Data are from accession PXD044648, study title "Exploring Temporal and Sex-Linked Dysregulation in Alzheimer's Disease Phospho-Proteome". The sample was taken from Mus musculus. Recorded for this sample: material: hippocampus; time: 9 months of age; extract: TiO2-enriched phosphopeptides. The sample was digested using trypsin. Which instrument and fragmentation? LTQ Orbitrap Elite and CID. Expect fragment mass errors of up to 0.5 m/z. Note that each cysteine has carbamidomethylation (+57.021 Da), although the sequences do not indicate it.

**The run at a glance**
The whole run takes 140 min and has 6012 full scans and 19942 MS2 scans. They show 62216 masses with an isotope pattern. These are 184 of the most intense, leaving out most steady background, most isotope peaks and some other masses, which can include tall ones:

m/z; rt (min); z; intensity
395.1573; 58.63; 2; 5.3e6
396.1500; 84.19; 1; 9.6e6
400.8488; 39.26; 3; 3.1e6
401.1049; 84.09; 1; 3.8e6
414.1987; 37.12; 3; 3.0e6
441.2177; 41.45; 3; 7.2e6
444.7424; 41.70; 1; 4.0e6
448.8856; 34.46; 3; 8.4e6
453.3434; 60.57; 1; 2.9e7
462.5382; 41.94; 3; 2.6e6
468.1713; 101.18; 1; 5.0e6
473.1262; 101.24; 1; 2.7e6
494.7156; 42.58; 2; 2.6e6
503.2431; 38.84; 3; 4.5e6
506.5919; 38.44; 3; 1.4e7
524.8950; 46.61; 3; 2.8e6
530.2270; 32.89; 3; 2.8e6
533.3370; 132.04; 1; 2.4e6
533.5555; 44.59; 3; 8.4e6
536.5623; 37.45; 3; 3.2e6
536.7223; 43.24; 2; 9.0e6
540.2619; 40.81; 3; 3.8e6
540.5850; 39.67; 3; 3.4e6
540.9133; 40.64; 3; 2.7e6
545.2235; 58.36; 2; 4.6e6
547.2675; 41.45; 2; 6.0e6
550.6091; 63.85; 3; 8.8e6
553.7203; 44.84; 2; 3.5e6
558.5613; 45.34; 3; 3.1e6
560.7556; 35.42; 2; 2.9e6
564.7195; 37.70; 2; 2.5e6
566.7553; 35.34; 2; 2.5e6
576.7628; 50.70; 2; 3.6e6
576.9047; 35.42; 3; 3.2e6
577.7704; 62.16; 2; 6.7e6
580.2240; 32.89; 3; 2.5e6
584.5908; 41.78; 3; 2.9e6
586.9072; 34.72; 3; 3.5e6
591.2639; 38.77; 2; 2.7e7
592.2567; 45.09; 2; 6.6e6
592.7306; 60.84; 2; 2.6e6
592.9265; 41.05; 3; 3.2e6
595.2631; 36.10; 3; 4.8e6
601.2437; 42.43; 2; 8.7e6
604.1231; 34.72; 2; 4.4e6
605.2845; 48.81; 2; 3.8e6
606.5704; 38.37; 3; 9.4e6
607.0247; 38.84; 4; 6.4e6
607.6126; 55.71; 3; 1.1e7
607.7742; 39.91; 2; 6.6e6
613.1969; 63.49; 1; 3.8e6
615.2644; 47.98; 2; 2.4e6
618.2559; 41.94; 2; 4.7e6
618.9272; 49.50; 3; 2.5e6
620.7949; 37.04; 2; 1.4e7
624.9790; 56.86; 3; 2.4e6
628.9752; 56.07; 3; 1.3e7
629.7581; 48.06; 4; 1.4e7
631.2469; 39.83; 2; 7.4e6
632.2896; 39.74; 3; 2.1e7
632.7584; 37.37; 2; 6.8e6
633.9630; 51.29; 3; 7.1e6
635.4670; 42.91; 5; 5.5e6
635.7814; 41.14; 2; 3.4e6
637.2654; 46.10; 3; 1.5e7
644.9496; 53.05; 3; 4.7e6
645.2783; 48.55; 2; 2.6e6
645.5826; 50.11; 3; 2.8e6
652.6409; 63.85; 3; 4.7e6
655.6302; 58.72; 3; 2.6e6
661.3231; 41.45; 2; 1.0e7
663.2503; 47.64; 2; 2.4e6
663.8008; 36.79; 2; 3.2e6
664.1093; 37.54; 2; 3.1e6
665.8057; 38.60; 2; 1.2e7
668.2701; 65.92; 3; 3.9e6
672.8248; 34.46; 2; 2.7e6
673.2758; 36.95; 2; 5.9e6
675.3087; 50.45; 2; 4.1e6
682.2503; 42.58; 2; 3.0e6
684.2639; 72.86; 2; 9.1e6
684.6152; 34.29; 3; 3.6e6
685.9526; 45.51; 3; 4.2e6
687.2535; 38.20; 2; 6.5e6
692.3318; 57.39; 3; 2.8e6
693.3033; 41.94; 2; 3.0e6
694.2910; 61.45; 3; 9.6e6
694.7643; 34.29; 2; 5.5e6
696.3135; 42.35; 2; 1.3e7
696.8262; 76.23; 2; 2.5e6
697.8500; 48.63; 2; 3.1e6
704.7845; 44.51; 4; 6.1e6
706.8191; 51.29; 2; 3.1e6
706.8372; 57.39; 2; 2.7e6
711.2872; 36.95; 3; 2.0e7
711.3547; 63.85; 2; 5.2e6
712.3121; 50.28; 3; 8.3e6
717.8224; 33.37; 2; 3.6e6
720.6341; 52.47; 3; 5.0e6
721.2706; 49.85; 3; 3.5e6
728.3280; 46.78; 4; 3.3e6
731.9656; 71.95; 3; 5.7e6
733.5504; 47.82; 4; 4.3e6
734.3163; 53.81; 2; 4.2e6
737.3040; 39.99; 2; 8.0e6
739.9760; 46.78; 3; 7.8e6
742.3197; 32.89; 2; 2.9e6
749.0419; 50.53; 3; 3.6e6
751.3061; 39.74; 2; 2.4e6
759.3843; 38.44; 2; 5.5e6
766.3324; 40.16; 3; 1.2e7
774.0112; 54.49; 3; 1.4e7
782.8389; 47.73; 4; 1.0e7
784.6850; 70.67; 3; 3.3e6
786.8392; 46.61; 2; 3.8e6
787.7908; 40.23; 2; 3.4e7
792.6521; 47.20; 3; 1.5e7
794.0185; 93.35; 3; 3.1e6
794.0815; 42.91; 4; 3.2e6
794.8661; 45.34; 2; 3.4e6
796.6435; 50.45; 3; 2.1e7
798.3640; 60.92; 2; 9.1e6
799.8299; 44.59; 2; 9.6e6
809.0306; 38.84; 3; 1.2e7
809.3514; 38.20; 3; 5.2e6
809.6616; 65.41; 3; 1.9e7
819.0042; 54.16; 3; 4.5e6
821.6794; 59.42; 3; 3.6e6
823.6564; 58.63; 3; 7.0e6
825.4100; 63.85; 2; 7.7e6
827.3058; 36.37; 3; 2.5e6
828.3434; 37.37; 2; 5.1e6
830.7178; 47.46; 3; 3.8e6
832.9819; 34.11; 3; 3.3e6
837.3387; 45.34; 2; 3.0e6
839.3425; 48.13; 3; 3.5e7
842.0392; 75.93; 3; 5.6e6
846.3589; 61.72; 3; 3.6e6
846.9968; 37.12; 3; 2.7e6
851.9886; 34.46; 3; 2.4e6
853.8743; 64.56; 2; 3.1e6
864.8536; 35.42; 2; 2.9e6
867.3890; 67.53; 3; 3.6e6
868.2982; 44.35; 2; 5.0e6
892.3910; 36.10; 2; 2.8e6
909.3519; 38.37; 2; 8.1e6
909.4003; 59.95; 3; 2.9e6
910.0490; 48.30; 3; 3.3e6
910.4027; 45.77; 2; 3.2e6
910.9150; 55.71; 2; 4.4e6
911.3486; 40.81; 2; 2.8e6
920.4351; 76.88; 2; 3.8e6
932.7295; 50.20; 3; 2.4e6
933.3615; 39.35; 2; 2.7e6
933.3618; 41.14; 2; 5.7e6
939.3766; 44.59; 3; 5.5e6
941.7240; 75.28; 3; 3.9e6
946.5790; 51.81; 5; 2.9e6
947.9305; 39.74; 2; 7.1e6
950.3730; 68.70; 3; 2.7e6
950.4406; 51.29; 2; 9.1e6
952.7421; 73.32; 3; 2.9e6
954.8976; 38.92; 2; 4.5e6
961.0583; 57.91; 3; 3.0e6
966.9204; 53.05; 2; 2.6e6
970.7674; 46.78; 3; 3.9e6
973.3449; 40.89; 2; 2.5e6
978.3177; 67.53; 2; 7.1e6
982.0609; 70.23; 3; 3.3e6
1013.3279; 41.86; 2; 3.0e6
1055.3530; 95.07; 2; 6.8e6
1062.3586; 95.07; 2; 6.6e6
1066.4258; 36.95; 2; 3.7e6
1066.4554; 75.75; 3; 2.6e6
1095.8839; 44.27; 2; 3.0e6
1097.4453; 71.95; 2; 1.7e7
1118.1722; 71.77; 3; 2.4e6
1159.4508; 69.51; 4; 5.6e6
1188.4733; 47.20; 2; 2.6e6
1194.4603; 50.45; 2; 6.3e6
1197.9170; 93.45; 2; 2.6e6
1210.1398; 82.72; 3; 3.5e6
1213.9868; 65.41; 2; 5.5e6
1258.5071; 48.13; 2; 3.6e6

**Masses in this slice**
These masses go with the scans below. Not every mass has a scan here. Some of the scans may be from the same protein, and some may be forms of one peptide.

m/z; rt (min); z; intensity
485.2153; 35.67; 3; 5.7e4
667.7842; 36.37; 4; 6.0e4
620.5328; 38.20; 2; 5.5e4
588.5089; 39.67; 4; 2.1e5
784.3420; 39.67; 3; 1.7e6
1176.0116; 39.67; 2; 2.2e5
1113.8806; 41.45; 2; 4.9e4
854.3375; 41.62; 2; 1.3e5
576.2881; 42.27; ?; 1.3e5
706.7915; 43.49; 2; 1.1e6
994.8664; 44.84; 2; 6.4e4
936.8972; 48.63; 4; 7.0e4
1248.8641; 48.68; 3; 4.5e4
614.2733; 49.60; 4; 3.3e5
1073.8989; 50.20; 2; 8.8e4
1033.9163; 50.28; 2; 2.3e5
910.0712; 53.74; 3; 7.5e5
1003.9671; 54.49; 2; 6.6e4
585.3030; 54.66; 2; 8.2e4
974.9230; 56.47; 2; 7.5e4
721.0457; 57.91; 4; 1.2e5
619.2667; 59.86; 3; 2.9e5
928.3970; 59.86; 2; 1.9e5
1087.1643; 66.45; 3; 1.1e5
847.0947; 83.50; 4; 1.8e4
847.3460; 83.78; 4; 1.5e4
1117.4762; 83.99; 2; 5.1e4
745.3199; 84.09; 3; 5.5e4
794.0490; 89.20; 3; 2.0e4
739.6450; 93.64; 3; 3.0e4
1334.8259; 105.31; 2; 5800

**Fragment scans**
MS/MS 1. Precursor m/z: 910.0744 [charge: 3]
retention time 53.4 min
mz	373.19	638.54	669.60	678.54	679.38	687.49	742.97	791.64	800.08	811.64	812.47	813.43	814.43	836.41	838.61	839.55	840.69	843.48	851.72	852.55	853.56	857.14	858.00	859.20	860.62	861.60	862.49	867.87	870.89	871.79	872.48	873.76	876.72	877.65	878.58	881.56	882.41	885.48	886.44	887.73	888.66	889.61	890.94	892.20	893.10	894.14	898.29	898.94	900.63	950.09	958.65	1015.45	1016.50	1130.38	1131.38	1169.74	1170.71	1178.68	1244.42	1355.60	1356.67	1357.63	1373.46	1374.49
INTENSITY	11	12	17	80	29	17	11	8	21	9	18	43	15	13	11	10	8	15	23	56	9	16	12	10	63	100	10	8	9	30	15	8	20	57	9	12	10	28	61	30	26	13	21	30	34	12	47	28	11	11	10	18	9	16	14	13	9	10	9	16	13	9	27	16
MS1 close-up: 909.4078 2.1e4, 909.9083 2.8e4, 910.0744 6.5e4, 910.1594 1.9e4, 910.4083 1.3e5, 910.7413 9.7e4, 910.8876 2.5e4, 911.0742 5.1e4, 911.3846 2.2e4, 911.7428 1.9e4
Sequence: ITNHEDGS[Phospho]PVNEPNETTPLTEPEK (0.70); or IT[Phospho]NHEDGSPVNEPNETTPLTEPEK (0.20)
Protein: Neural cell adhesion molecule 2 (Ncam2, O35136)
Assignments, assuming the first: 373.19 [y3], 638.54 [b12-H3PO4++], 678.54 [y12++], 687.49 [b12++], 742.97 [y13++], 800.08 [y14++], 813.43 [y7], 814.43 [y7 isotope], 836.41 [b8-H3PO4], 857.14 [b15++], 872.48 [y23+++], 877.65 [precursor-H3PO4+++], 898.29 [y16++], 898.94 [b16-H2O++], 958.65 [b17++], 1015.45 [y9], 1016.50 [y9 isotope], 1130.38 [b10], 1131.38 [b10 isotope], 1178.68 [b21++], 1244.42 [b11], 1355.60 [y12], 1356.67 [y12 isotope], 1373.46 [b12], 1374.49 [b12 isotope]

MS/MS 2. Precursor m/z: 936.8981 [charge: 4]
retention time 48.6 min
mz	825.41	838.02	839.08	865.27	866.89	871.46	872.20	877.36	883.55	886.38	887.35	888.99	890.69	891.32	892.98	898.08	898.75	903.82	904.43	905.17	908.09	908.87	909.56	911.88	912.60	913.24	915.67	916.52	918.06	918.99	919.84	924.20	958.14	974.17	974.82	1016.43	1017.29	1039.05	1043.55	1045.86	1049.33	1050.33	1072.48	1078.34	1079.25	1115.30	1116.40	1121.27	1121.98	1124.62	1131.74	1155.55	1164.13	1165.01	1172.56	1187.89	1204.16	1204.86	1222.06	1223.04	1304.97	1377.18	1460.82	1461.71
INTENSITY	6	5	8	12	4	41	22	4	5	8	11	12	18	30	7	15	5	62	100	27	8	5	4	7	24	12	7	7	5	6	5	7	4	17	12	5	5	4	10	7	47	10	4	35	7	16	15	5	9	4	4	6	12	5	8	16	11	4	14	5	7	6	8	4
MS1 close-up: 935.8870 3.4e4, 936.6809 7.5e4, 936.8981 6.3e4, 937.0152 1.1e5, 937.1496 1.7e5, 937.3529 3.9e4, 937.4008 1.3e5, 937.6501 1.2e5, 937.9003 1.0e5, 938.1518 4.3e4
Sequence: LAAGAES[Phospho]PQPASGNSPSEDDRSKSAPTS[Phospho]PCDQELK (0.40); or LAAGAES[Phospho]PQPASGNSPSEDDRSKS[Phospho]APTSPCDQELK (0.10); or LAAGAESPQPASGNS[Phospho]PSEDDRSKSAPTS[Phospho]PCDQELK (0.05); or LAAGAES[Phospho]PQPASGNSPSEDDRS[Phospho]KSAPTSPCDQELK (0.05)
Protein: Protein kinase C epsilon type (Prkce, P16054), if the peptide is right
Assignments, assuming the first: 871.46 [y7-H2O], 887.35 [b9-H2O], 904.43 [b10-H3PO4], 912.60 [precursor-H3PO4++++], 1078.34 [y29+++], 1164.13 [y20++ or y32+++], 1187.89 [y33+++]

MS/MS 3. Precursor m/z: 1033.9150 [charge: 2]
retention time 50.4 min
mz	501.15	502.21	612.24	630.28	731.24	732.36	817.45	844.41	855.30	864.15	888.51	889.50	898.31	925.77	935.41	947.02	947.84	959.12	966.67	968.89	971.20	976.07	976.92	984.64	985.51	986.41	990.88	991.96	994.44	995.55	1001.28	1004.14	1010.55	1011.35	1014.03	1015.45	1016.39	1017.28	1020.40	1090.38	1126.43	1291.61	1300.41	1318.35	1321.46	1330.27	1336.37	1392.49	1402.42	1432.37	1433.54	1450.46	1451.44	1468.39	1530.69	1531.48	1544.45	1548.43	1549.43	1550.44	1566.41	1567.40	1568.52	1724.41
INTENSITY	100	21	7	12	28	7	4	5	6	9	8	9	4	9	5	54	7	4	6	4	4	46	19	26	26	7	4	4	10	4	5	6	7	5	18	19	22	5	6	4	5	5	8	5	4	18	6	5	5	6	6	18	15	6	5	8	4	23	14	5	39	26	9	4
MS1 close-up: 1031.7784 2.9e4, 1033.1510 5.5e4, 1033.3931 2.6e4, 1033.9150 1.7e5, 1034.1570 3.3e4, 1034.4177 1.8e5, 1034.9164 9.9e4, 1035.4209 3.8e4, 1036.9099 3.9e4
Sequence: SSPAYCTSSS[Phospho]DITEPEQK (0.45); or SSPAYCTS[Phospho]SSDITEPEQK (0.35); or SSPAYCTSS[Phospho]SDITEPEQK (0.15)
Protein: SynGAP alpha2 isoform (Syngap1, A0A2S1B6B8)
Assignments, assuming the first: 501.15 [y4], 502.21 [y4 isotope], 612.24 [y5-H2O], 630.28 [y5], 731.24 [y6], 844.41 [y7], 889.50 [y15-H2O++], 947.02 [y16++], 984.64 [precursor-H3PO4++], 1090.38 [b10-H2O], 1126.43 [y9], 1300.41 [y11], 1318.35 [b12-H2O], 1336.37 [b12], 1468.39 [b14-H3PO4], 1544.45 [y13-NH3], 1548.43 [b14-H2O], 1549.43 [b14-H2O isotope], 1566.41 [b14], 1567.40 [b14 isotope]

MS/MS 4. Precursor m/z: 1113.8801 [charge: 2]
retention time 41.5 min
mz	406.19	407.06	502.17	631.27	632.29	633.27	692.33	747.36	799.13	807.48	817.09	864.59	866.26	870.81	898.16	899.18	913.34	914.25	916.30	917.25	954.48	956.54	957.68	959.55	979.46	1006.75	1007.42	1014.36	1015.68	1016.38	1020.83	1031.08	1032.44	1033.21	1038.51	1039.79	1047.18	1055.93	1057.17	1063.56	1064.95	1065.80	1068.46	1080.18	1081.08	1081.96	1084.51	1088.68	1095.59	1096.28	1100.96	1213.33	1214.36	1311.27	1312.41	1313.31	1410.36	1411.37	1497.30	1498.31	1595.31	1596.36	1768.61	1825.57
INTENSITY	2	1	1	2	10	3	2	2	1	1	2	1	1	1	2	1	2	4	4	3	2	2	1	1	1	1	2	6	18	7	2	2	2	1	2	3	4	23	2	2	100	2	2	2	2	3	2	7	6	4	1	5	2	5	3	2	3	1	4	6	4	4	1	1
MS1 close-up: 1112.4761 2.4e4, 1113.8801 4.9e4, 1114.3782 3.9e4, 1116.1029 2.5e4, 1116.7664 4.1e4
Sequence: AGEEDEGEVDS[Phospho]DS[Phospho]DPETSAK (0.90)
Protein: Neuroblastoma amplified sequence (Nbas, E9Q411)
Assignments: 631.27 [b6], 632.29 [y6], 633.27 [y6 isotope], 817.09 [b8], 914.25 [y8], 916.30 [b9], 917.25 [b9 isotope], 1064.95 [precursor-H3PO4++], 1213.33 [y11-H3PO4], 1214.36 [y11-H3PO4 isotope], 1311.27 [y11], 1312.41 [y12-H3PO4], 1313.31 [b12], 1410.36 [y12], 1411.37 [y12 isotope], 1497.30 [b14-H3PO4], 1595.31 [b14]

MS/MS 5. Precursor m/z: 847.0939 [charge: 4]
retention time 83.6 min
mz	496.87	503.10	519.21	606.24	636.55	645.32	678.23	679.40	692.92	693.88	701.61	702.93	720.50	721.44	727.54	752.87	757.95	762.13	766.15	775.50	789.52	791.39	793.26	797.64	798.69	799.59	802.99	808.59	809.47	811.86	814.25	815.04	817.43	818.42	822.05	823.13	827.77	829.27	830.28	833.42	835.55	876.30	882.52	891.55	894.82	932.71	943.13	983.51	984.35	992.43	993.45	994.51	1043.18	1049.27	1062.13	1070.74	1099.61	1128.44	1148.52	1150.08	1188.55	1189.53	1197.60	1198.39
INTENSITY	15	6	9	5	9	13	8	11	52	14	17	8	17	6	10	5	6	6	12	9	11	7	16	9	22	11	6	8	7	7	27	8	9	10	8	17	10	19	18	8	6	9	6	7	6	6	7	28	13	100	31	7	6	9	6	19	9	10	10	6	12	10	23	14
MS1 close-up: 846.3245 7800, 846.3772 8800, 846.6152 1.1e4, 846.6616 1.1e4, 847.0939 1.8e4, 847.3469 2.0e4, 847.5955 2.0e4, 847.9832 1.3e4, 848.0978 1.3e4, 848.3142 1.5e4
Sequence: HFTEQWYPVTLPTGS[Phospho]GGSGGMGS[Phospho]GGGGGSGGGSGGK (0.20); or HFTEQWYPVTLPTGSGGS[Phospho]GGMGS[Phospho]GGGGGSGGGSGGK (0.15); or HFTEQWYPVTLPTGS[Phospho]GGS[Phospho]GGMGSGGGGGSGGGSGGK (0.10); or HFTEQWYPVTLPT[Phospho]GSGGSGGMGS[Phospho]GGGGGSGGGSGGK (0.10)
Protein: SynGAP alpha2 isoform (Syngap1, A0A2S1B6B8), if the peptide is right
Assignments, assuming the first: 496.87 [b7++], 519.21 [y7], 606.24 [y8], 645.32 [b10++ or y9-H2O], 692.92 [b11-H2O++], 720.50 [y10], 721.44 [y10 isotope], 752.87 [y20++], 817.43 [y12-NH3], 829.27 [b6], 891.55 [y13], 894.82 [y24-H3PO4++], 992.43 [b7 or y25++], 1049.27 [y26++], 1070.74 [b20++], 1099.61 [y27++], 1148.52 [y16-H3PO4 or y29-H3PO4++], 1188.55 [b9], 1189.53 [b9 isotope], 1197.60 [y29++]

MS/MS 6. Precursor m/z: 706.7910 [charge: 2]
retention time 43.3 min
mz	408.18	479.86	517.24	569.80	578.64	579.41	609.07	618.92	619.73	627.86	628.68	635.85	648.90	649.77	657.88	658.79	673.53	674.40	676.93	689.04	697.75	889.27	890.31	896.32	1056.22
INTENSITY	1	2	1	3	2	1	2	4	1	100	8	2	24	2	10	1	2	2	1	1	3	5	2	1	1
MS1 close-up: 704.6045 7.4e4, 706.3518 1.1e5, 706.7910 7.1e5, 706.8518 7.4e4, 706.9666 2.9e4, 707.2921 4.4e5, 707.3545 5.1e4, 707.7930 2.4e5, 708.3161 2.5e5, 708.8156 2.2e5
Sequence: SAPTS[Phospho]PCDQELK (0.90)
Protein: Protein kinase C epsilon type (Prkce, P16054)
Assignments: 479.86 [y8-H3PO4++], 618.92 [y10-H2O++], 627.86 [y10++], 657.88 [precursor-H3PO4++], 697.75 [precursor-H2O++], 889.27 [y7], 890.31 [y7 isotope]

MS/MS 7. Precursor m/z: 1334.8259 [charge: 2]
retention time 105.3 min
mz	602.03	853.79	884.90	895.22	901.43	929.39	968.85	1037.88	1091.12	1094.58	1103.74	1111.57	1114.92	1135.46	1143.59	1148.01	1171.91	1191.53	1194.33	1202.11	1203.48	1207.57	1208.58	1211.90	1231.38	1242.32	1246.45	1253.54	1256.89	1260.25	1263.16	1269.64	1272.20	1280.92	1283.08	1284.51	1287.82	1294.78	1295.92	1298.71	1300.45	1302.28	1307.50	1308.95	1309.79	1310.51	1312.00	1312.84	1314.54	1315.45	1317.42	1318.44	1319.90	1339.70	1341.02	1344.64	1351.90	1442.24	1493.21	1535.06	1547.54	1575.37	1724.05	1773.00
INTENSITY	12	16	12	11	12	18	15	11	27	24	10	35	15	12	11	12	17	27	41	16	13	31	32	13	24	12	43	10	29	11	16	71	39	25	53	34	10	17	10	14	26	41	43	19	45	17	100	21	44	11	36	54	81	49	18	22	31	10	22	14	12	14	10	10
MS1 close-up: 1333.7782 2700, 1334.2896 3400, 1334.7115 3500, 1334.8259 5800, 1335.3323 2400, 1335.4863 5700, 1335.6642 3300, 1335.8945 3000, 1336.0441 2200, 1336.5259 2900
Sequence: no peptide assigned

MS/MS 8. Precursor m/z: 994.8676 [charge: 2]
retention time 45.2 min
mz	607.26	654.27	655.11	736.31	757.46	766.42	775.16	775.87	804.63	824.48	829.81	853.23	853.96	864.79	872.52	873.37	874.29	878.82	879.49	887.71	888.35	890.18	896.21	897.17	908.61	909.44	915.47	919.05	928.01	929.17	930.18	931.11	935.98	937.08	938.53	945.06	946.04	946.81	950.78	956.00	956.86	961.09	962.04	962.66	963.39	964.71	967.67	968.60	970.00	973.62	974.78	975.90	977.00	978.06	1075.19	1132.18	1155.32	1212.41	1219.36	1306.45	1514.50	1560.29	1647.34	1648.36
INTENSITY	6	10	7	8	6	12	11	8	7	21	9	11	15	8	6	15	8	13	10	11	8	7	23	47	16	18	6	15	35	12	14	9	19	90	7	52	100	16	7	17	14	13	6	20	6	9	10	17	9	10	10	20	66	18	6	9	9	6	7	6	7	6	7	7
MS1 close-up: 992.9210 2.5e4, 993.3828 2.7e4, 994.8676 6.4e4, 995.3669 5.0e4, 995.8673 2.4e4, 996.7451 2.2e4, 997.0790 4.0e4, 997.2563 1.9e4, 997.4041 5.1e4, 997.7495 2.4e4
Sequence: ELVS[Phospho]SSSSGSDSDS[Phospho]EVEK (0.20); or ELVSS[Phospho]SSSGSDSDS[Phospho]EVEK (0.15); or ELVSSS[Phospho]SSGSDSDS[Phospho]EVEK (0.10); or ELVS[Phospho]SSSSGSDS[Phospho]DSEVEK (0.10)
Protein: Activated RNA polymerase II transcriptional coactivator p15 (Sub1, P11031), if the peptide is right
Assignments, assuming the first: 775.16 [y7-H3PO4 or y15-H3PO4++], 824.48 [y15++], 864.79 [y16-H2O++], 873.37 [y7], 874.29 [y7 isotope], 890.18 [y8-H3PO4], 896.21 [b9-H2O], 946.04 [precursor-H3PO4++], 1075.19 [y9], 1132.18 [y10], 1219.36 [y11], 1306.45 [y12], 1647.34 [y15], 1648.36 [y15 isotope]

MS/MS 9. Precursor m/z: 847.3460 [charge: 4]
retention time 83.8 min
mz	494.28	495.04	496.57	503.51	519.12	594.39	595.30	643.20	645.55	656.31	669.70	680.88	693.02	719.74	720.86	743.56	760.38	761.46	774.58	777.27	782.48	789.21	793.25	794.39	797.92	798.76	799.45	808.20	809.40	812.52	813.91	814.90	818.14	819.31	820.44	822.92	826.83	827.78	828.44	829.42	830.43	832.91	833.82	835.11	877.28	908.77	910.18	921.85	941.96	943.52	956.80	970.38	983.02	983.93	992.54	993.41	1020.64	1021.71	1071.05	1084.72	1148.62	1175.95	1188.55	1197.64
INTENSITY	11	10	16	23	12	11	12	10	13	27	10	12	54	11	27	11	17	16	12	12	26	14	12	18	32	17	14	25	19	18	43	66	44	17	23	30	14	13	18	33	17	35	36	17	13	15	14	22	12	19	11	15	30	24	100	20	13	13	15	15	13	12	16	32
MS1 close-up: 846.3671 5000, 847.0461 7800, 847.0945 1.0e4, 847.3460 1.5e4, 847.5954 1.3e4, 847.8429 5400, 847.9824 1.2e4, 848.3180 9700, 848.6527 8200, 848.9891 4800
Sequence: HFTEQWYPVT[Phospho]LPTGSGGSGGMGSGGGGGS[Phospho]GGGSGGK at M+1 (0.10); or HFTEQWYPVT[Phospho]LPTGSGGSGGMGSGGGGGSGGGS[Phospho]GGK at M+1 (0.05); or HFTEQWYPVTLPTGS[Phospho]GGSGGMGSGGGGGS[Phospho]GGGSGGK at M+1 (0.05); or HFTEQWYPVTLPT[Phospho]GSGGSGGMGSGGGGGS[Phospho]GGGSGGK at M+1 (0.05)
Protein: SynGAP alpha2 isoform (Syngap1, A0A2S1B6B8), if the peptide is right
Assignments, assuming the first: 519.12 [y7], 643.20 [b5], 680.88 [y18++], 693.02 [b11-H3PO4++], 820.44 [b14-H3PO4++], 822.92 [precursor-H3PO4++++], 829.42 [b6], 830.43 [b6 isotope], 992.54 [b7], 993.41 [b7 isotope], 1021.71 [b20-H3PO4++], 1188.55 [b9], 1197.64 [y29++]

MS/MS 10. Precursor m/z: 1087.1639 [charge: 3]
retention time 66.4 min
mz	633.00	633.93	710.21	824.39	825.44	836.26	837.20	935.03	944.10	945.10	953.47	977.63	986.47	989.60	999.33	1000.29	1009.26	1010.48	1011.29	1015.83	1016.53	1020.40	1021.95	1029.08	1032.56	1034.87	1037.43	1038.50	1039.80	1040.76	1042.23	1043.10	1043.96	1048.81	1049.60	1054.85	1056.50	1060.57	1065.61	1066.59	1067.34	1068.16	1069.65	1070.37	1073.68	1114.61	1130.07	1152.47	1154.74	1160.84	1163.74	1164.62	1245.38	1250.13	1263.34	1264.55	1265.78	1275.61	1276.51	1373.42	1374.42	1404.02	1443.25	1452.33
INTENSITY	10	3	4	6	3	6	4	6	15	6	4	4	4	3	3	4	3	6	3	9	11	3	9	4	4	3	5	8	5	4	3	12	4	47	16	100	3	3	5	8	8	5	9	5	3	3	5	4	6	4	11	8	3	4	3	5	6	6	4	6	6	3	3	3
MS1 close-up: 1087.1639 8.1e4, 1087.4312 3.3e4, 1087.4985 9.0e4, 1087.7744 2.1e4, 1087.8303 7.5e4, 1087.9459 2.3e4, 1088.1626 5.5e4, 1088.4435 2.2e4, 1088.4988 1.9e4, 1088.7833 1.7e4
Sequence: ITNHEDGS[Phospho]PVNEPNETT[Phospho]PLTEPEKLPLK (0.70); or ITNHEDGS[Phospho]PVNEPNET[Phospho]TPLTEPEKLPLK (0.15)
Protein: Neural cell adhesion molecule 2 (Ncam2, O35136), if the peptide is right
Assignments, assuming the first: 633.00 [y11++], 710.21 [b6], 824.39 [y7], 825.44 [y7 isotope], 836.26 [b8-H3PO4], 837.20 [b8-H3PO4 isotope], 944.10 [y16++], 953.47 [y8], 1015.83 [y26+++], 1016.53 [y18-H3PO4++], 1054.85 [precursor-H3PO4+++], 1065.61 [y18++], 1163.74 [y20++], 1264.55 [y11], 1373.42 [b12], 1374.42 [b12 isotope]

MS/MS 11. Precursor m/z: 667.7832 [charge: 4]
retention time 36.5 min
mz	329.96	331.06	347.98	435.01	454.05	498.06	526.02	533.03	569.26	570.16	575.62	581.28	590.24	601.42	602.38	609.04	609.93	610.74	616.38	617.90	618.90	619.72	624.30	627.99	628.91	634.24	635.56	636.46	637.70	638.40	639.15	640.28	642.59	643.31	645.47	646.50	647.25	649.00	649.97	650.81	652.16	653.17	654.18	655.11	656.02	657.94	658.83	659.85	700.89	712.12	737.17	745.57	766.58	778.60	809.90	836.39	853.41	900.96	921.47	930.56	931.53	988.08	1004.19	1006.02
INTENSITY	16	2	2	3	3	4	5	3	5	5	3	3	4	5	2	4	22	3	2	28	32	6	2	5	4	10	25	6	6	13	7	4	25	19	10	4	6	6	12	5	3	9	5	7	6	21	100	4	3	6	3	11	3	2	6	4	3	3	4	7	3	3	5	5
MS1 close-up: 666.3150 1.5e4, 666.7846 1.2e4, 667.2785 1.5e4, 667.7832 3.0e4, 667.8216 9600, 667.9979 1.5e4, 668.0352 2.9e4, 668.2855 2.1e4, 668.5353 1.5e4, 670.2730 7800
Sequence: RDS[Phospho]SEGPPGSEGDGGGQSKPSSGGGVDK (0.50); or RDSS[Phospho]EGPPGSEGDGGGQSKPSSGGGVDK (0.45)
Protein: SNF-related serine/threonine-protein kinase (Snrk, Q8VDU5)
Assignments, assuming the first: 526.02 [b4], 618.90 [b12++], 643.31 [precursor-H3PO4++++], 653.17 [y22+++], 655.11 [b5], 658.83 [y15++], 712.12 [b6], 745.57 [y17++], 853.41 [y19++]

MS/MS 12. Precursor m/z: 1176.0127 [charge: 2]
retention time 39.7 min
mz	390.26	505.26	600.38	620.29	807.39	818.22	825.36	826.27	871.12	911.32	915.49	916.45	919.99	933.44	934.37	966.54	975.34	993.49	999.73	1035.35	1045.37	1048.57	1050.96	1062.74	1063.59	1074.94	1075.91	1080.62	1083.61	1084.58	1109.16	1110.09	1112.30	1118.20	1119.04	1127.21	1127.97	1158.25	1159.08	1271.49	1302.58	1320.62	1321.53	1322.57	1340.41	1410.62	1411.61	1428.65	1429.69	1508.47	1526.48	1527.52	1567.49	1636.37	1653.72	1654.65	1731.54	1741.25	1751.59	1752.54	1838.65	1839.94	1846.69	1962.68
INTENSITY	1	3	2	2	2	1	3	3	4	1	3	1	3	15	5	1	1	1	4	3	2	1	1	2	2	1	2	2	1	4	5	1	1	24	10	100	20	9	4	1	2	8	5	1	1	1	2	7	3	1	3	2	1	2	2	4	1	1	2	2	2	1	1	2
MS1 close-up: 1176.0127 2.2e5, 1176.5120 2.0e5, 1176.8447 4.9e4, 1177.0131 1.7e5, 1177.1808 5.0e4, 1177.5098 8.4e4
Sequence: LAAGAESPQPASGNS[Phospho]PSEDDRSK (0.90); or LAAGAESPQPASGNSPS[Phospho]EDDRSK (0.05)
Protein: Protein kinase C epsilon type (Prkce, P16054)
Assignments, assuming the first: 390.26 [y3], 505.26 [y4], 620.29 [y5], 807.39 [b9-H2O], 825.36 [b9], 871.12 [y17-H3PO4++], 915.49 [y8-H2O], 919.99 [y17++], 933.44 [y8], 934.37 [y8 isotope], 993.49 [b11], 1127.21 [precursor-H3PO4++], 1320.62 [b15-H3PO4], 1321.53 [b15-H3PO4 isotope], 1428.65 [y14-H3PO4], 1526.48 [y14], 1527.52 [y14 isotope], 1653.72 [y16-H3PO4], 1654.65 [y15], 1751.59 [y16], 1752.54 [y16 isotope], 1846.69 [b19]

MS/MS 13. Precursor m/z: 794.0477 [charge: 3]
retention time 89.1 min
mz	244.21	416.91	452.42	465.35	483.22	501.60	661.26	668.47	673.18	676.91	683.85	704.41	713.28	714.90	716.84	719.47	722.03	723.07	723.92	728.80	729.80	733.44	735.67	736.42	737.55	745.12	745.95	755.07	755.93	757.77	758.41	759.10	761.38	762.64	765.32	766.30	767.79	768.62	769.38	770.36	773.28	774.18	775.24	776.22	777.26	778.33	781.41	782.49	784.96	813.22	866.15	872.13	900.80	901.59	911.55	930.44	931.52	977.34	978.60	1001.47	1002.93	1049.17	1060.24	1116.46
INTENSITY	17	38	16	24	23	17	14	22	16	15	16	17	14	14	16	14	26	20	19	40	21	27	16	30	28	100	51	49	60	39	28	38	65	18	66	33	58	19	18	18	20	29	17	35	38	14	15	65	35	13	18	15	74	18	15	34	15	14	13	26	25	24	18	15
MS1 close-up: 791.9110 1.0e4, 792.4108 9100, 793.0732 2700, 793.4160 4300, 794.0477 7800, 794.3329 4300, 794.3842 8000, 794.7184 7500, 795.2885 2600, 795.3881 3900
Sequence: SAPS[Phospho]SAPSTPLSTDAPEFLSIPK (0.35); or SAPSS[Phospho]APSTPLSTDAPEFLSIPK (0.25); or S[Phospho]APSSAPSTPLSTDAPEFLSIPK (0.20)
Protein: Cytoplasmic phosphatidylinositol transfer protein 1 (Pitpnc1, Q8K4R4), if the peptide is right
Assignments, assuming the first: 244.21 [y2], 483.22 [b6-H3PO4], 676.91 [b15-H3PO4++], 704.41 [y6], 716.84 [b15-H2O++], 757.77 [y14++], 761.38 [precursor-H3PO4+++], 765.32 [b8 or b16-H2O++], 774.18 [b16++], 866.15 [b9], 900.80 [y17++], 930.44 [y8], 931.52 [y8 isotope], 1001.47 [y9], 1116.46 [y10]

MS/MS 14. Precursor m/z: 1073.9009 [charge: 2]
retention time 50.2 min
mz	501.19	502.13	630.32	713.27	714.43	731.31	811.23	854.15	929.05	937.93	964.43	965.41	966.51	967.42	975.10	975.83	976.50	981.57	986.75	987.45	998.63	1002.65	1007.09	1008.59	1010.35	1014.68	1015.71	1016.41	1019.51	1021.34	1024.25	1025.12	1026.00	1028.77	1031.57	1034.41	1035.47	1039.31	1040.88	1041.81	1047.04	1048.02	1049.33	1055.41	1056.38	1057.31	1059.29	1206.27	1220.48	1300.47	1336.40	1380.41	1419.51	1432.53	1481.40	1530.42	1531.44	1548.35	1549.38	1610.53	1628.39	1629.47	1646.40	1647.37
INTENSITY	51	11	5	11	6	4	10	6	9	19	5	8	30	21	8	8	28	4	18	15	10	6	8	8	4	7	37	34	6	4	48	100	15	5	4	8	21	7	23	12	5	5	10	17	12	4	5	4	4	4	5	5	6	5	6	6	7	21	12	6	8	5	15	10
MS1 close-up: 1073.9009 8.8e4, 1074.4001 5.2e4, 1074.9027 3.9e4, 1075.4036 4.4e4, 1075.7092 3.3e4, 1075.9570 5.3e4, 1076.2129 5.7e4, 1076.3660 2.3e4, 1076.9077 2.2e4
Sequence: SSPAYCTS[Phospho]SSDIT[Phospho]EPEQK (0.25); or SSPAYCTSS[Phospho]SDIT[Phospho]EPEQK (0.15); or SSPAYCTS[Phospho]SS[Phospho]DITEPEQK (0.15); or SSPAYCTSS[Phospho]S[Phospho]DITEPEQK (0.10)
Protein: SynGAP alpha2 isoform (Syngap1, A0A2S1B6B8), if the peptide is right
Assignments, assuming the first: 501.19 [y4], 502.13 [y4 isotope], 630.32 [y5], 713.27 [y6-H3PO4], 714.43 [y6-H3PO4 isotope], 811.23 [y6], 937.93 [y16-H3PO4++], 981.57 [y17-H3PO4++], 986.75 [y16++], 1010.35 [b10-H3PO4], 1025.12 [precursor-H3PO4++], 1039.31 [y8], 1336.40 [b12], 1380.41 [y11], 1419.51 [b13-H3PO4], 1481.40 [y12], 1548.35 [b14-H3PO4], 1549.38 [b14-H3PO4 isotope], 1628.39 [b14-H2O], 1629.47 [b14-H2O isotope], 1646.40 [b14], 1647.37 [b14 isotope]

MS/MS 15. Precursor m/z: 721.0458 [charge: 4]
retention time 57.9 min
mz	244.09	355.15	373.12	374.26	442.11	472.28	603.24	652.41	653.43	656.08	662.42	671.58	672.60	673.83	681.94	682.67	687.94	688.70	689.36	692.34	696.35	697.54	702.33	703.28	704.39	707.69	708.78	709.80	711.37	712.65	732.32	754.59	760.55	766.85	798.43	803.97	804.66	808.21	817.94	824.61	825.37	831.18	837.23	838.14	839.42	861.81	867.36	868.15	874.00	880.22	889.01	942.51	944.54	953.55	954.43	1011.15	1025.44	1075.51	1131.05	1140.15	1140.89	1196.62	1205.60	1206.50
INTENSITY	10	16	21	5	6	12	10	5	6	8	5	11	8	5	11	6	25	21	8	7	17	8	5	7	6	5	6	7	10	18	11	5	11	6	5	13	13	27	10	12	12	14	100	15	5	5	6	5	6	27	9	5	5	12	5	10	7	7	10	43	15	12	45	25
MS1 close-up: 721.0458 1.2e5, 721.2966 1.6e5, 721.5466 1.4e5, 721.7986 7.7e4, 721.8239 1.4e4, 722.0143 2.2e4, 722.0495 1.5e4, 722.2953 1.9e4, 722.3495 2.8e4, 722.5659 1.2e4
Sequence: ETQT[Phospho]PLATHQSEEDEEDEEMVEPK (0.60); or ETQTPLATHQS[Phospho]EEDEEDEEMVEPK (0.15); or ET[Phospho]QTPLATHQSEEDEEDEEMVEPK (0.15); or ETQTPLAT[Phospho]HQSEEDEEDEEMVEPK (0.05)
Protein: Cytoplasmic dynein 1 intermediate chain 1 (Dync1i1, O88485)
Assignments, assuming the first: 244.09 [y2], 355.15 [y3-H2O], 373.12 [y3], 374.26 [y3 isotope], 442.11 [b4-H3PO4], 472.28 [y4], 603.24 [y5], 652.41 [b6-H3PO4], 653.43 [b12-H3PO4++], 687.94 [y17+++], 702.33 [b12++], 711.37 [y18+++], 732.32 [y6], 766.85 [b13++], 804.66 [y13++], 824.61 [b14++], 889.01 [b15++], 944.54 [b16-H2O++], 953.55 [b16++], 1011.15 [b17++], 1075.51 [b18++], 1131.05 [b19-H2O++], 1140.15 [b19++], 1196.62 [b20-H2O++], 1205.60 [b20++]

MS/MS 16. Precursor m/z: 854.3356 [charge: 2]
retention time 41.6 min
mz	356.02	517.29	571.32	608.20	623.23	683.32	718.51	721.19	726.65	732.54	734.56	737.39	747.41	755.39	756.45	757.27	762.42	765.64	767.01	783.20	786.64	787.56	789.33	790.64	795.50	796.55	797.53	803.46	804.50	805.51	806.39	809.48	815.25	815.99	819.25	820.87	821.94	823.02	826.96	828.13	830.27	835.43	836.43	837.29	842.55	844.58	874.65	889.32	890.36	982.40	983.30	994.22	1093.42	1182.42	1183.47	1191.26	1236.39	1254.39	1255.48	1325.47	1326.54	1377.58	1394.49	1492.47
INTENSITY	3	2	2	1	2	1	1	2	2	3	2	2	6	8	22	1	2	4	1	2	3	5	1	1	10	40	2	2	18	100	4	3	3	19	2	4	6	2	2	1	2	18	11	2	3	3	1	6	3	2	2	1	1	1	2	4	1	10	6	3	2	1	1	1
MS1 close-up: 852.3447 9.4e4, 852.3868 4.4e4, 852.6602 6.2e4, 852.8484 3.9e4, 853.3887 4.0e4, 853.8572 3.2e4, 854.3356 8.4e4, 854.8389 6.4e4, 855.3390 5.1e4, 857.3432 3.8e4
Sequence: SKS[Phospho]APTS[Phospho]PCDQELK (0.55); or S[Phospho]KSAPTS[Phospho]PCDQELK (0.25); or SKS[Phospho]APT[Phospho]SPCDQELK (0.05)
Protein: Protein kinase C epsilon type (Prkce, P16054)
Assignments, assuming the first: 356.02 [b4-H3PO4], 517.29 [y4], 721.19 [b7-H3PO4], 805.51 [precursor-H3PO4++], 889.32 [y7], 890.36 [y7 isotope], 1093.42 [b10-H3PO4], 1191.26 [b10], 1254.39 [y10], 1255.48 [y10 isotope], 1325.47 [y11], 1326.54 [y11 isotope], 1394.49 [y12-H3PO4]

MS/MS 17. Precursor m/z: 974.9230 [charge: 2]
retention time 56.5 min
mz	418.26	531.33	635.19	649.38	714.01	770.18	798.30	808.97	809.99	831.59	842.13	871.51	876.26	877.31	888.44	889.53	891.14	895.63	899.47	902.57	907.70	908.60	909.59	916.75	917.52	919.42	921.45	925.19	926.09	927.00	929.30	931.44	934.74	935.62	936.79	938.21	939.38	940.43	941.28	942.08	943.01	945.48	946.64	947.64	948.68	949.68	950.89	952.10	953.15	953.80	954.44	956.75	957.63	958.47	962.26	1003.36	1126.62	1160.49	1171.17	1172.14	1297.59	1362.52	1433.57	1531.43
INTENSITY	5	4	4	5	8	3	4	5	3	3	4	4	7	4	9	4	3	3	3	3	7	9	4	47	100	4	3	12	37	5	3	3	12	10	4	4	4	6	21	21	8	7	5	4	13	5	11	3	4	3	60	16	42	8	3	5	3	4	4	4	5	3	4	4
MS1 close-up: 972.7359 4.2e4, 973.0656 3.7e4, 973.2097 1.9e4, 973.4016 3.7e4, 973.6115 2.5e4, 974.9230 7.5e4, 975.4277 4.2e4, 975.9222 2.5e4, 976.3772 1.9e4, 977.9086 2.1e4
Sequence: SAELDASDSSSS[Phospho]SNLSLAK (0.40); or SAELDASDSSSSS[Phospho]NLSLAK (0.30); or SAELDASDS[Phospho]SSSSNLSLAK (0.05); or SAELDASDSSS[Phospho]SSNLSLAK (0.05)
Protein: MAP/microtubule affinity-regulating kinase 3 (Mark3, Q03141)
Assignments, assuming the first: 418.26 [y4], 531.33 [y5], 876.26 [b9], 877.31 [b9 isotope], 888.44 [y9-H3PO4], 889.53 [y9-H3PO4 isotope], 899.47 [y8], 926.09 [precursor-H3PO4++], 931.44 [y18++], 945.48 [b10-H2O], 946.64 [b10-H2O isotope], 1160.49 [y11], 1362.52 [y13]

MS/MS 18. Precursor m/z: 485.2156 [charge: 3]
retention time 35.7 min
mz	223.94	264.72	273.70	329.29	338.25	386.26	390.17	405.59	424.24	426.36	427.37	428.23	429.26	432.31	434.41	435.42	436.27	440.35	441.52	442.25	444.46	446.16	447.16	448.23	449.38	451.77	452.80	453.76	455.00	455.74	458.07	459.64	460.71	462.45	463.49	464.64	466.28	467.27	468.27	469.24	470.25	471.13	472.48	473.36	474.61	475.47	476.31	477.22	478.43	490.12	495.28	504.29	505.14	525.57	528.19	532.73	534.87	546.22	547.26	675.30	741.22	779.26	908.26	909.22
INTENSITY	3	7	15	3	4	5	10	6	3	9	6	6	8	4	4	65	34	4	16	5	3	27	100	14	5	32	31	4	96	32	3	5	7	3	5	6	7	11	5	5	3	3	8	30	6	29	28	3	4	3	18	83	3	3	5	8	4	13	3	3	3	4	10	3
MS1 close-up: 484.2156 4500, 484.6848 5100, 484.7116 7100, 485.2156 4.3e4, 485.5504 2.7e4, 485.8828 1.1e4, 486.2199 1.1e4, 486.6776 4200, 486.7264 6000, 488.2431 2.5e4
Sequence: KQET[Phospho]PDEVGSQR (0.99)
Protein: Protein kinase C epsilon type (Prkce, P16054)
Assignments: 273.70 [y5++], 338.25 [y6++], 386.26 [b3], 390.17 [y3], 405.59 [b7-H3PO4++], 429.26 [y4-H2O], 446.16 [b7-NH3++ or b7-H2O++], 447.16 [y4], 448.23 [y4 isotope], 455.00 [b7++ or b8-H3PO4++], 469.24 [b4-H3PO4], 495.28 [b8-H2O++], 504.29 [b8++], 528.19 [y5-H2O], 532.73 [b9++], 534.87 [y9++], 546.22 [y5], 547.26 [y5 isotope], 675.30 [y6], 779.26 [b6], 908.26 [b7], 909.22 [b7 isotope]

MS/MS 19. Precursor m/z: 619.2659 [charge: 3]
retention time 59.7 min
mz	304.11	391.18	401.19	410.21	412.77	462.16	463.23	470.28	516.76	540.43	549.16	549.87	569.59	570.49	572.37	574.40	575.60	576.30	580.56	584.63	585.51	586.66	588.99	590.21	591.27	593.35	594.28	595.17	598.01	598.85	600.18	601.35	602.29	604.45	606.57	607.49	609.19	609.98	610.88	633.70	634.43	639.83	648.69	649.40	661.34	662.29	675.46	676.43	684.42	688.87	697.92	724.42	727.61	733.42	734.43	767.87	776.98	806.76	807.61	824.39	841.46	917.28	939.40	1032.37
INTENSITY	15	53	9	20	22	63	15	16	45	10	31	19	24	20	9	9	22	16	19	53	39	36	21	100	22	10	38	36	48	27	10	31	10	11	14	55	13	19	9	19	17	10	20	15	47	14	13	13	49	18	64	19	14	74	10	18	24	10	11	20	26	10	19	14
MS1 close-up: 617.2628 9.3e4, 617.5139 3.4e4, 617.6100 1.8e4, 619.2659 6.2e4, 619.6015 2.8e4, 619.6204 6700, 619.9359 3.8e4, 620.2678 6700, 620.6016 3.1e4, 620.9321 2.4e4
Sequence: SHSLPN[Deamidated]S[Phospho]LDYAQASER (0.85)
Protein: Regulator of microtubule dynamics protein 3 (Rmdn3, Q3UJU9)
Assignments: 304.11 [y2], 391.18 [y3], 410.21 [b8-H3PO4++], 412.77 [y7++], 462.16 [y4], 463.23 [y4 isotope], 470.28 [y8++], 516.76 [b9++], 549.16 [b10-H3PO4++], 590.21 [y5], 591.27 [y5 isotope], 598.01 [b10++], 633.70 [b11++], 661.34 [y6], 662.29 [y6 isotope], 684.42 [b13-H3PO4++], 697.92 [b12++], 733.42 [b13++], 776.98 [b14++], 824.39 [y7], 841.46 [b15++], 917.28 [b8], 939.40 [y8], 1032.37 [b9]

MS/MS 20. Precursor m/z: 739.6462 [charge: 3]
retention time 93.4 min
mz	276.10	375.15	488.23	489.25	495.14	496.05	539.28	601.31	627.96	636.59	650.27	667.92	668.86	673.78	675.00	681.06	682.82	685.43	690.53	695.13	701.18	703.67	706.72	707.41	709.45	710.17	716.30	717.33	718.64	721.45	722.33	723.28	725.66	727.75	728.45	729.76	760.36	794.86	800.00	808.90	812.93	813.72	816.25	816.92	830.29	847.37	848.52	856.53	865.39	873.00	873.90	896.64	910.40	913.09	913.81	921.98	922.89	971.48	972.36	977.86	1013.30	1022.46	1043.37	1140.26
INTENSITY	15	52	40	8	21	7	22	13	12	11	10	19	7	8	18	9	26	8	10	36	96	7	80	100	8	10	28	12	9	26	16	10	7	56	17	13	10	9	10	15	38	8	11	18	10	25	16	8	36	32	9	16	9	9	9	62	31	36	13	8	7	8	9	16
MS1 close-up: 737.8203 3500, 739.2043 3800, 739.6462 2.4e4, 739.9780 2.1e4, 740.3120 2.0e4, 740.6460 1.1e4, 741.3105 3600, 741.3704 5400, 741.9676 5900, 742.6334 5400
Sequence: [Gln->pyro-Glu]-QSLNS[Phospho]PS[Phospho]PGETEMDLLVTR (0.75); or [Gln->pyro-Glu]-QS[Phospho]LNSPS[Phospho]PGETEMDLLVTR (0.20)
Protein: RIKEN cDNA D430041D05 gene (D430041D05Rik, A0A2R8VKG2)
Assignments, assuming the first: 276.10 [y2], 375.15 [y3], 488.23 [y4], 489.25 [y4 isotope], 495.14 [b5-H3PO4], 496.05 [b5-H3PO4 isotope], 539.28 [y9++], 601.31 [y5], 636.59 [b12-H3PO4++], 681.06 [y12++], 707.41 [precursor-H3PO4+++], 716.30 [y6], 717.33 [y6 isotope], 808.90 [b14++], 812.93 [y14++], 816.25 [b15-H3PO4++], 830.29 [y7-NH3], 847.37 [y7], 848.52 [y7 isotope], 865.39 [b15++], 873.00 [b16-H3PO4++], 896.64 [y15++], 921.98 [b16++], 971.48 [b17++], 1140.26 [b10]

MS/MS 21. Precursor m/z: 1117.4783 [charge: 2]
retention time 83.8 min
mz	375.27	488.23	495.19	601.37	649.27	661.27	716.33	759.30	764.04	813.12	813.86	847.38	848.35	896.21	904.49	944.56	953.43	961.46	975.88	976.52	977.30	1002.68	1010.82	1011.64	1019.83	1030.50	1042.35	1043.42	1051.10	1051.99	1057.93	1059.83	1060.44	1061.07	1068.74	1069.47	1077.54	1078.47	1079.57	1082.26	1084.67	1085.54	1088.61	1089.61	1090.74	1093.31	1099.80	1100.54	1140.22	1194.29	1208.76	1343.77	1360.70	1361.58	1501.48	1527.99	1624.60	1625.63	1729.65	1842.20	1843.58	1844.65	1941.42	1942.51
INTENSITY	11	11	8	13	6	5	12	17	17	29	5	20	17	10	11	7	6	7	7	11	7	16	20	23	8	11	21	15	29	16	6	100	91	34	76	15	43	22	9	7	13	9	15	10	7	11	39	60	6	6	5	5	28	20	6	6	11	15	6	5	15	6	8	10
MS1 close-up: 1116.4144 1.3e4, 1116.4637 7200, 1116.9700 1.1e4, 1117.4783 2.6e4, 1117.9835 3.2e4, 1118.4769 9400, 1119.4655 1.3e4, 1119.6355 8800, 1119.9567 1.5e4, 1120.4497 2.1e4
Sequence: QSLNS[Phospho]PS[Phospho]PGETEMDLLVTR (0.98)
Protein: RIKEN cDNA D430041D05 gene (D430041D05Rik, A0A2R8VKG2)
Assignments: 375.27 [y3], 488.23 [y4], 601.37 [y5], 716.33 [y6], 764.04 [y14-H3PO4++], 813.12 [y14++], 847.38 [y7], 896.21 [y15++], 904.49 [y16-H3PO4++], 944.56 [y16-H2O++], 976.52 [y8], 1060.44 [y9-NH3], 1068.74 [precursor-H3PO4++], 1077.54 [y9], 1078.47 [y9 isotope], 1140.22 [b10-NH3], 1343.77 [y12-NH3], 1360.70 [y12], 1361.58 [y12 isotope], 1501.48 [b13-NH3], 1624.60 [y14], 1729.65 [b15-NH3]

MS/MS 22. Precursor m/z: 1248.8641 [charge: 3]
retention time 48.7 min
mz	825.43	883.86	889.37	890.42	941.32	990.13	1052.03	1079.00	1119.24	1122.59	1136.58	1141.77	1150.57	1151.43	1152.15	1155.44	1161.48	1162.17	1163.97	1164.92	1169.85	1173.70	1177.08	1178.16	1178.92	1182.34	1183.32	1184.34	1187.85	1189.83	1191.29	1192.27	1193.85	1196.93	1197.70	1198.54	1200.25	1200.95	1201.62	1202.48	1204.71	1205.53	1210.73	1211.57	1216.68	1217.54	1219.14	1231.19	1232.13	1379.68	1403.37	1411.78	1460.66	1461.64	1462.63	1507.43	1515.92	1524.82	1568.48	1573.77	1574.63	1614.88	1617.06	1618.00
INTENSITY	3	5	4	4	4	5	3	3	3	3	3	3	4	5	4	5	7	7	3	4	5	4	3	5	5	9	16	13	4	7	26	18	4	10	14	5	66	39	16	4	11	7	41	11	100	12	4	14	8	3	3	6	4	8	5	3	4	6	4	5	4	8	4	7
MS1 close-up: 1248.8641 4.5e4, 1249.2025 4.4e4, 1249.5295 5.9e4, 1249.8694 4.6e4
Sequence: LAAGAESPQPASGNS[Phospho]PSEDDRSKSAPTS[Phospho]PCDQELK (0.40); or LAAGAESPQPASGNSPSEDDRSKS[Phospho]APTS[Phospho]PCDQELK (0.15); or LAAGAESPQPASGNSPSEDDRS[Phospho]KSAPTS[Phospho]PCDQELK (0.10)
Protein: Protein kinase C epsilon type (Prkce, P16054), if the peptide is right
Assignments, assuming the first: 825.43 [b9], 889.37 [y7], 1161.48 [b24-H3PO4++], 1196.93 [b25-H3PO4++], 1200.25 [b34+++], 1201.62 [b24-H2O++], 1210.73 [b24++], 1216.68 [precursor-H3PO4+++], 1379.68 [b28-H3PO4++], 1460.66 [y26++]

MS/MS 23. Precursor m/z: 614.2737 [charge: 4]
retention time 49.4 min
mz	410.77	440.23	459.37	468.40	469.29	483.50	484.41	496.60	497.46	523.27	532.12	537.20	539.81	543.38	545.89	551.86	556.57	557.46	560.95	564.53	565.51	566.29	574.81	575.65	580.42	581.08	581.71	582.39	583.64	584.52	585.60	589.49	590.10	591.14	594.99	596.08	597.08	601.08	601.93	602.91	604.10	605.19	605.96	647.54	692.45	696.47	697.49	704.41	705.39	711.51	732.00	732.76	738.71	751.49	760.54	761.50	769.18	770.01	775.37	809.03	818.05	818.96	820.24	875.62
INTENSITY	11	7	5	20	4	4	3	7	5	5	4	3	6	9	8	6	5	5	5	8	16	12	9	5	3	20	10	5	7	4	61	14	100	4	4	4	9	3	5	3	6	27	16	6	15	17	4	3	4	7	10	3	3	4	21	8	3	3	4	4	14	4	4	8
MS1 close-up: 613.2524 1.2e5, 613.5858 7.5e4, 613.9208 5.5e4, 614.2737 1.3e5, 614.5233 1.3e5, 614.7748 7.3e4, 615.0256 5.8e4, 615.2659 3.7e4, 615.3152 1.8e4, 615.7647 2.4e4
Sequence: LQHTGPADDGATRS[Phospho]PSIDS[Phospho]IQK (0.35); or LQHTGPADDGATRS[Phospho]PS[Phospho]IDSIQK (0.35); or LQHTGPADDGATRSPS[Phospho]IDS[Phospho]IQK (0.15); or LQHTGPADDGAT[Phospho]RS[Phospho]PSIDSIQK (0.10)
Protein: Plakophilin-4 (Pkp4, Q68FH0)
Assignments, assuming the first: 410.77 [b8++], 468.40 [b9++], 590.10 [precursor-H3PO4++++], 597.08 [y10-H3PO4++], 696.47 [y11++], 705.39 [b7], 732.00 [y12++], 760.54 [y13++], 818.05 [y14++], 875.62 [y15++]

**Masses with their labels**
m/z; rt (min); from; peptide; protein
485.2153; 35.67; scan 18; KQET[Phospho]PDEVGSQR; Prkce
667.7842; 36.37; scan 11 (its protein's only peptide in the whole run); RDS[Phospho]SEGPPGSEGDGGGQSKPSSGGGVDK (site uncertain); Snrk (rests on one peptide)
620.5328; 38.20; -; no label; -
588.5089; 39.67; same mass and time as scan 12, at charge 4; LAAGAESPQPASGNS[Phospho]PSEDDRSK (site uncertain); Prkce
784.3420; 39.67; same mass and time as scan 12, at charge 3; LAAGAESPQPASGNS[Phospho]PSEDDRSK (site uncertain); Prkce
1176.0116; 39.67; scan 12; LAAGAESPQPASGNS[Phospho]PSEDDRSK (site uncertain); Prkce
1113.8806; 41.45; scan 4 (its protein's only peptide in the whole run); AGEEDEGEVDS[Phospho]DS[Phospho]DPETSAK; Nbas (rests on one peptide)
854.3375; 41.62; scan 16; SKS[Phospho]APTS[Phospho]PCDQELK (site uncertain); Prkce
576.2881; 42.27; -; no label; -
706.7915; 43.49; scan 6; SAPTS[Phospho]PCDQELK; Prkce
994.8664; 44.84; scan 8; ELVS[Phospho]SSSSGSDSDS[Phospho]EVEK (only a guess); Sub1, if the peptide is right
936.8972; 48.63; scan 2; LAAGAES[Phospho]PQPASGNSPSEDDRSKSAPTS[Phospho]PCDQELK (only a guess); Prkce, if the peptide is right
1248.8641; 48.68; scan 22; LAAGAESPQPASGNS[Phospho]PSEDDRSKSAPTS[Phospho]PCDQELK (only a guess); Prkce, if the peptide is right
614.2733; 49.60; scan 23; LQHTGPADDGATRS[Phospho]PSIDS[Phospho]IQK (site uncertain); Pkp4
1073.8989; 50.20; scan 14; SSPAYCTS[Phospho]SSDIT[Phospho]EPEQK (only a guess); Syngap1, if the peptide is right
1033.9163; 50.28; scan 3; SSPAYCTSSS[Phospho]DITEPEQK (site uncertain); Syngap1
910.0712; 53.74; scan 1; ITNHEDGS[Phospho]PVNEPNETTPLTEPEK (site uncertain); Ncam2
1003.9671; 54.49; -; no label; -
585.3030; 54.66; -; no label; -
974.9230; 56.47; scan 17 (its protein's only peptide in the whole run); SAELDASDSSSS[Phospho]SNLSLAK (site uncertain); Mark3 (rests on one peptide)
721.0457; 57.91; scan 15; ETQT[Phospho]PLATHQSEEDEEDEEMVEPK (site uncertain); Dync1i1
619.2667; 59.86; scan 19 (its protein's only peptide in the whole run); SHSLPN[Deamidated]S[Phospho]LDYAQASER; Rmdn3 (rests on one peptide)
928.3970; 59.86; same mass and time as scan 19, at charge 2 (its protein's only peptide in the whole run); SHSLPN[Deamidated]S[Phospho]LDYAQASER; Rmdn3 (rests on one peptide)
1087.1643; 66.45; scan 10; ITNHEDGS[Phospho]PVNEPNETT[Phospho]PLTEPEKLPLK (uncertain); Ncam2, if the peptide is right
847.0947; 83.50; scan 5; HFTEQWYPVTLPTGS[Phospho]GGSGGMGS[Phospho]GGGGGSGGGSGGK (only a guess); Syngap1, if the peptide is right
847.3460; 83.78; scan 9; HFTEQWYPVT[Phospho]LPTGSGGSGGMGSGGGGGS[Phospho]GGGSGGK at M+1 (only a guess); Syngap1, if the peptide is right
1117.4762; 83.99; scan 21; QSLNS[Phospho]PS[Phospho]PGETEMDLLVTR; RIKEN cDNA D430041D05 gene (A0A2R8VKG2)
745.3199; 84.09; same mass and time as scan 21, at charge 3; QSLNS[Phospho]PS[Phospho]PGETEMDLLVTR; RIKEN cDNA D430041D05 gene (A0A2R8VKG2)
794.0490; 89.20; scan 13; SAPS[Phospho]SAPSTPLSTDAPEFLSIPK (only a guess); Pitpnc1, if the peptide is right
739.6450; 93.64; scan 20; [Gln->pyro-Glu]-QSLNS[Phospho]PS[Phospho]PGETEMDLLVTR (site uncertain); RIKEN cDNA D430041D05 gene (A0A2R8VKG2)
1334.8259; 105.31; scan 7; no label; -

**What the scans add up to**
- Scans 6, 12, 16 and 18: 4 peptides of Protein kinase C epsilon type (Prkce, P16054). These scans cover residues 225-236 and 323-357 of its 737 residues. Scans 2 and 22 may belong here too.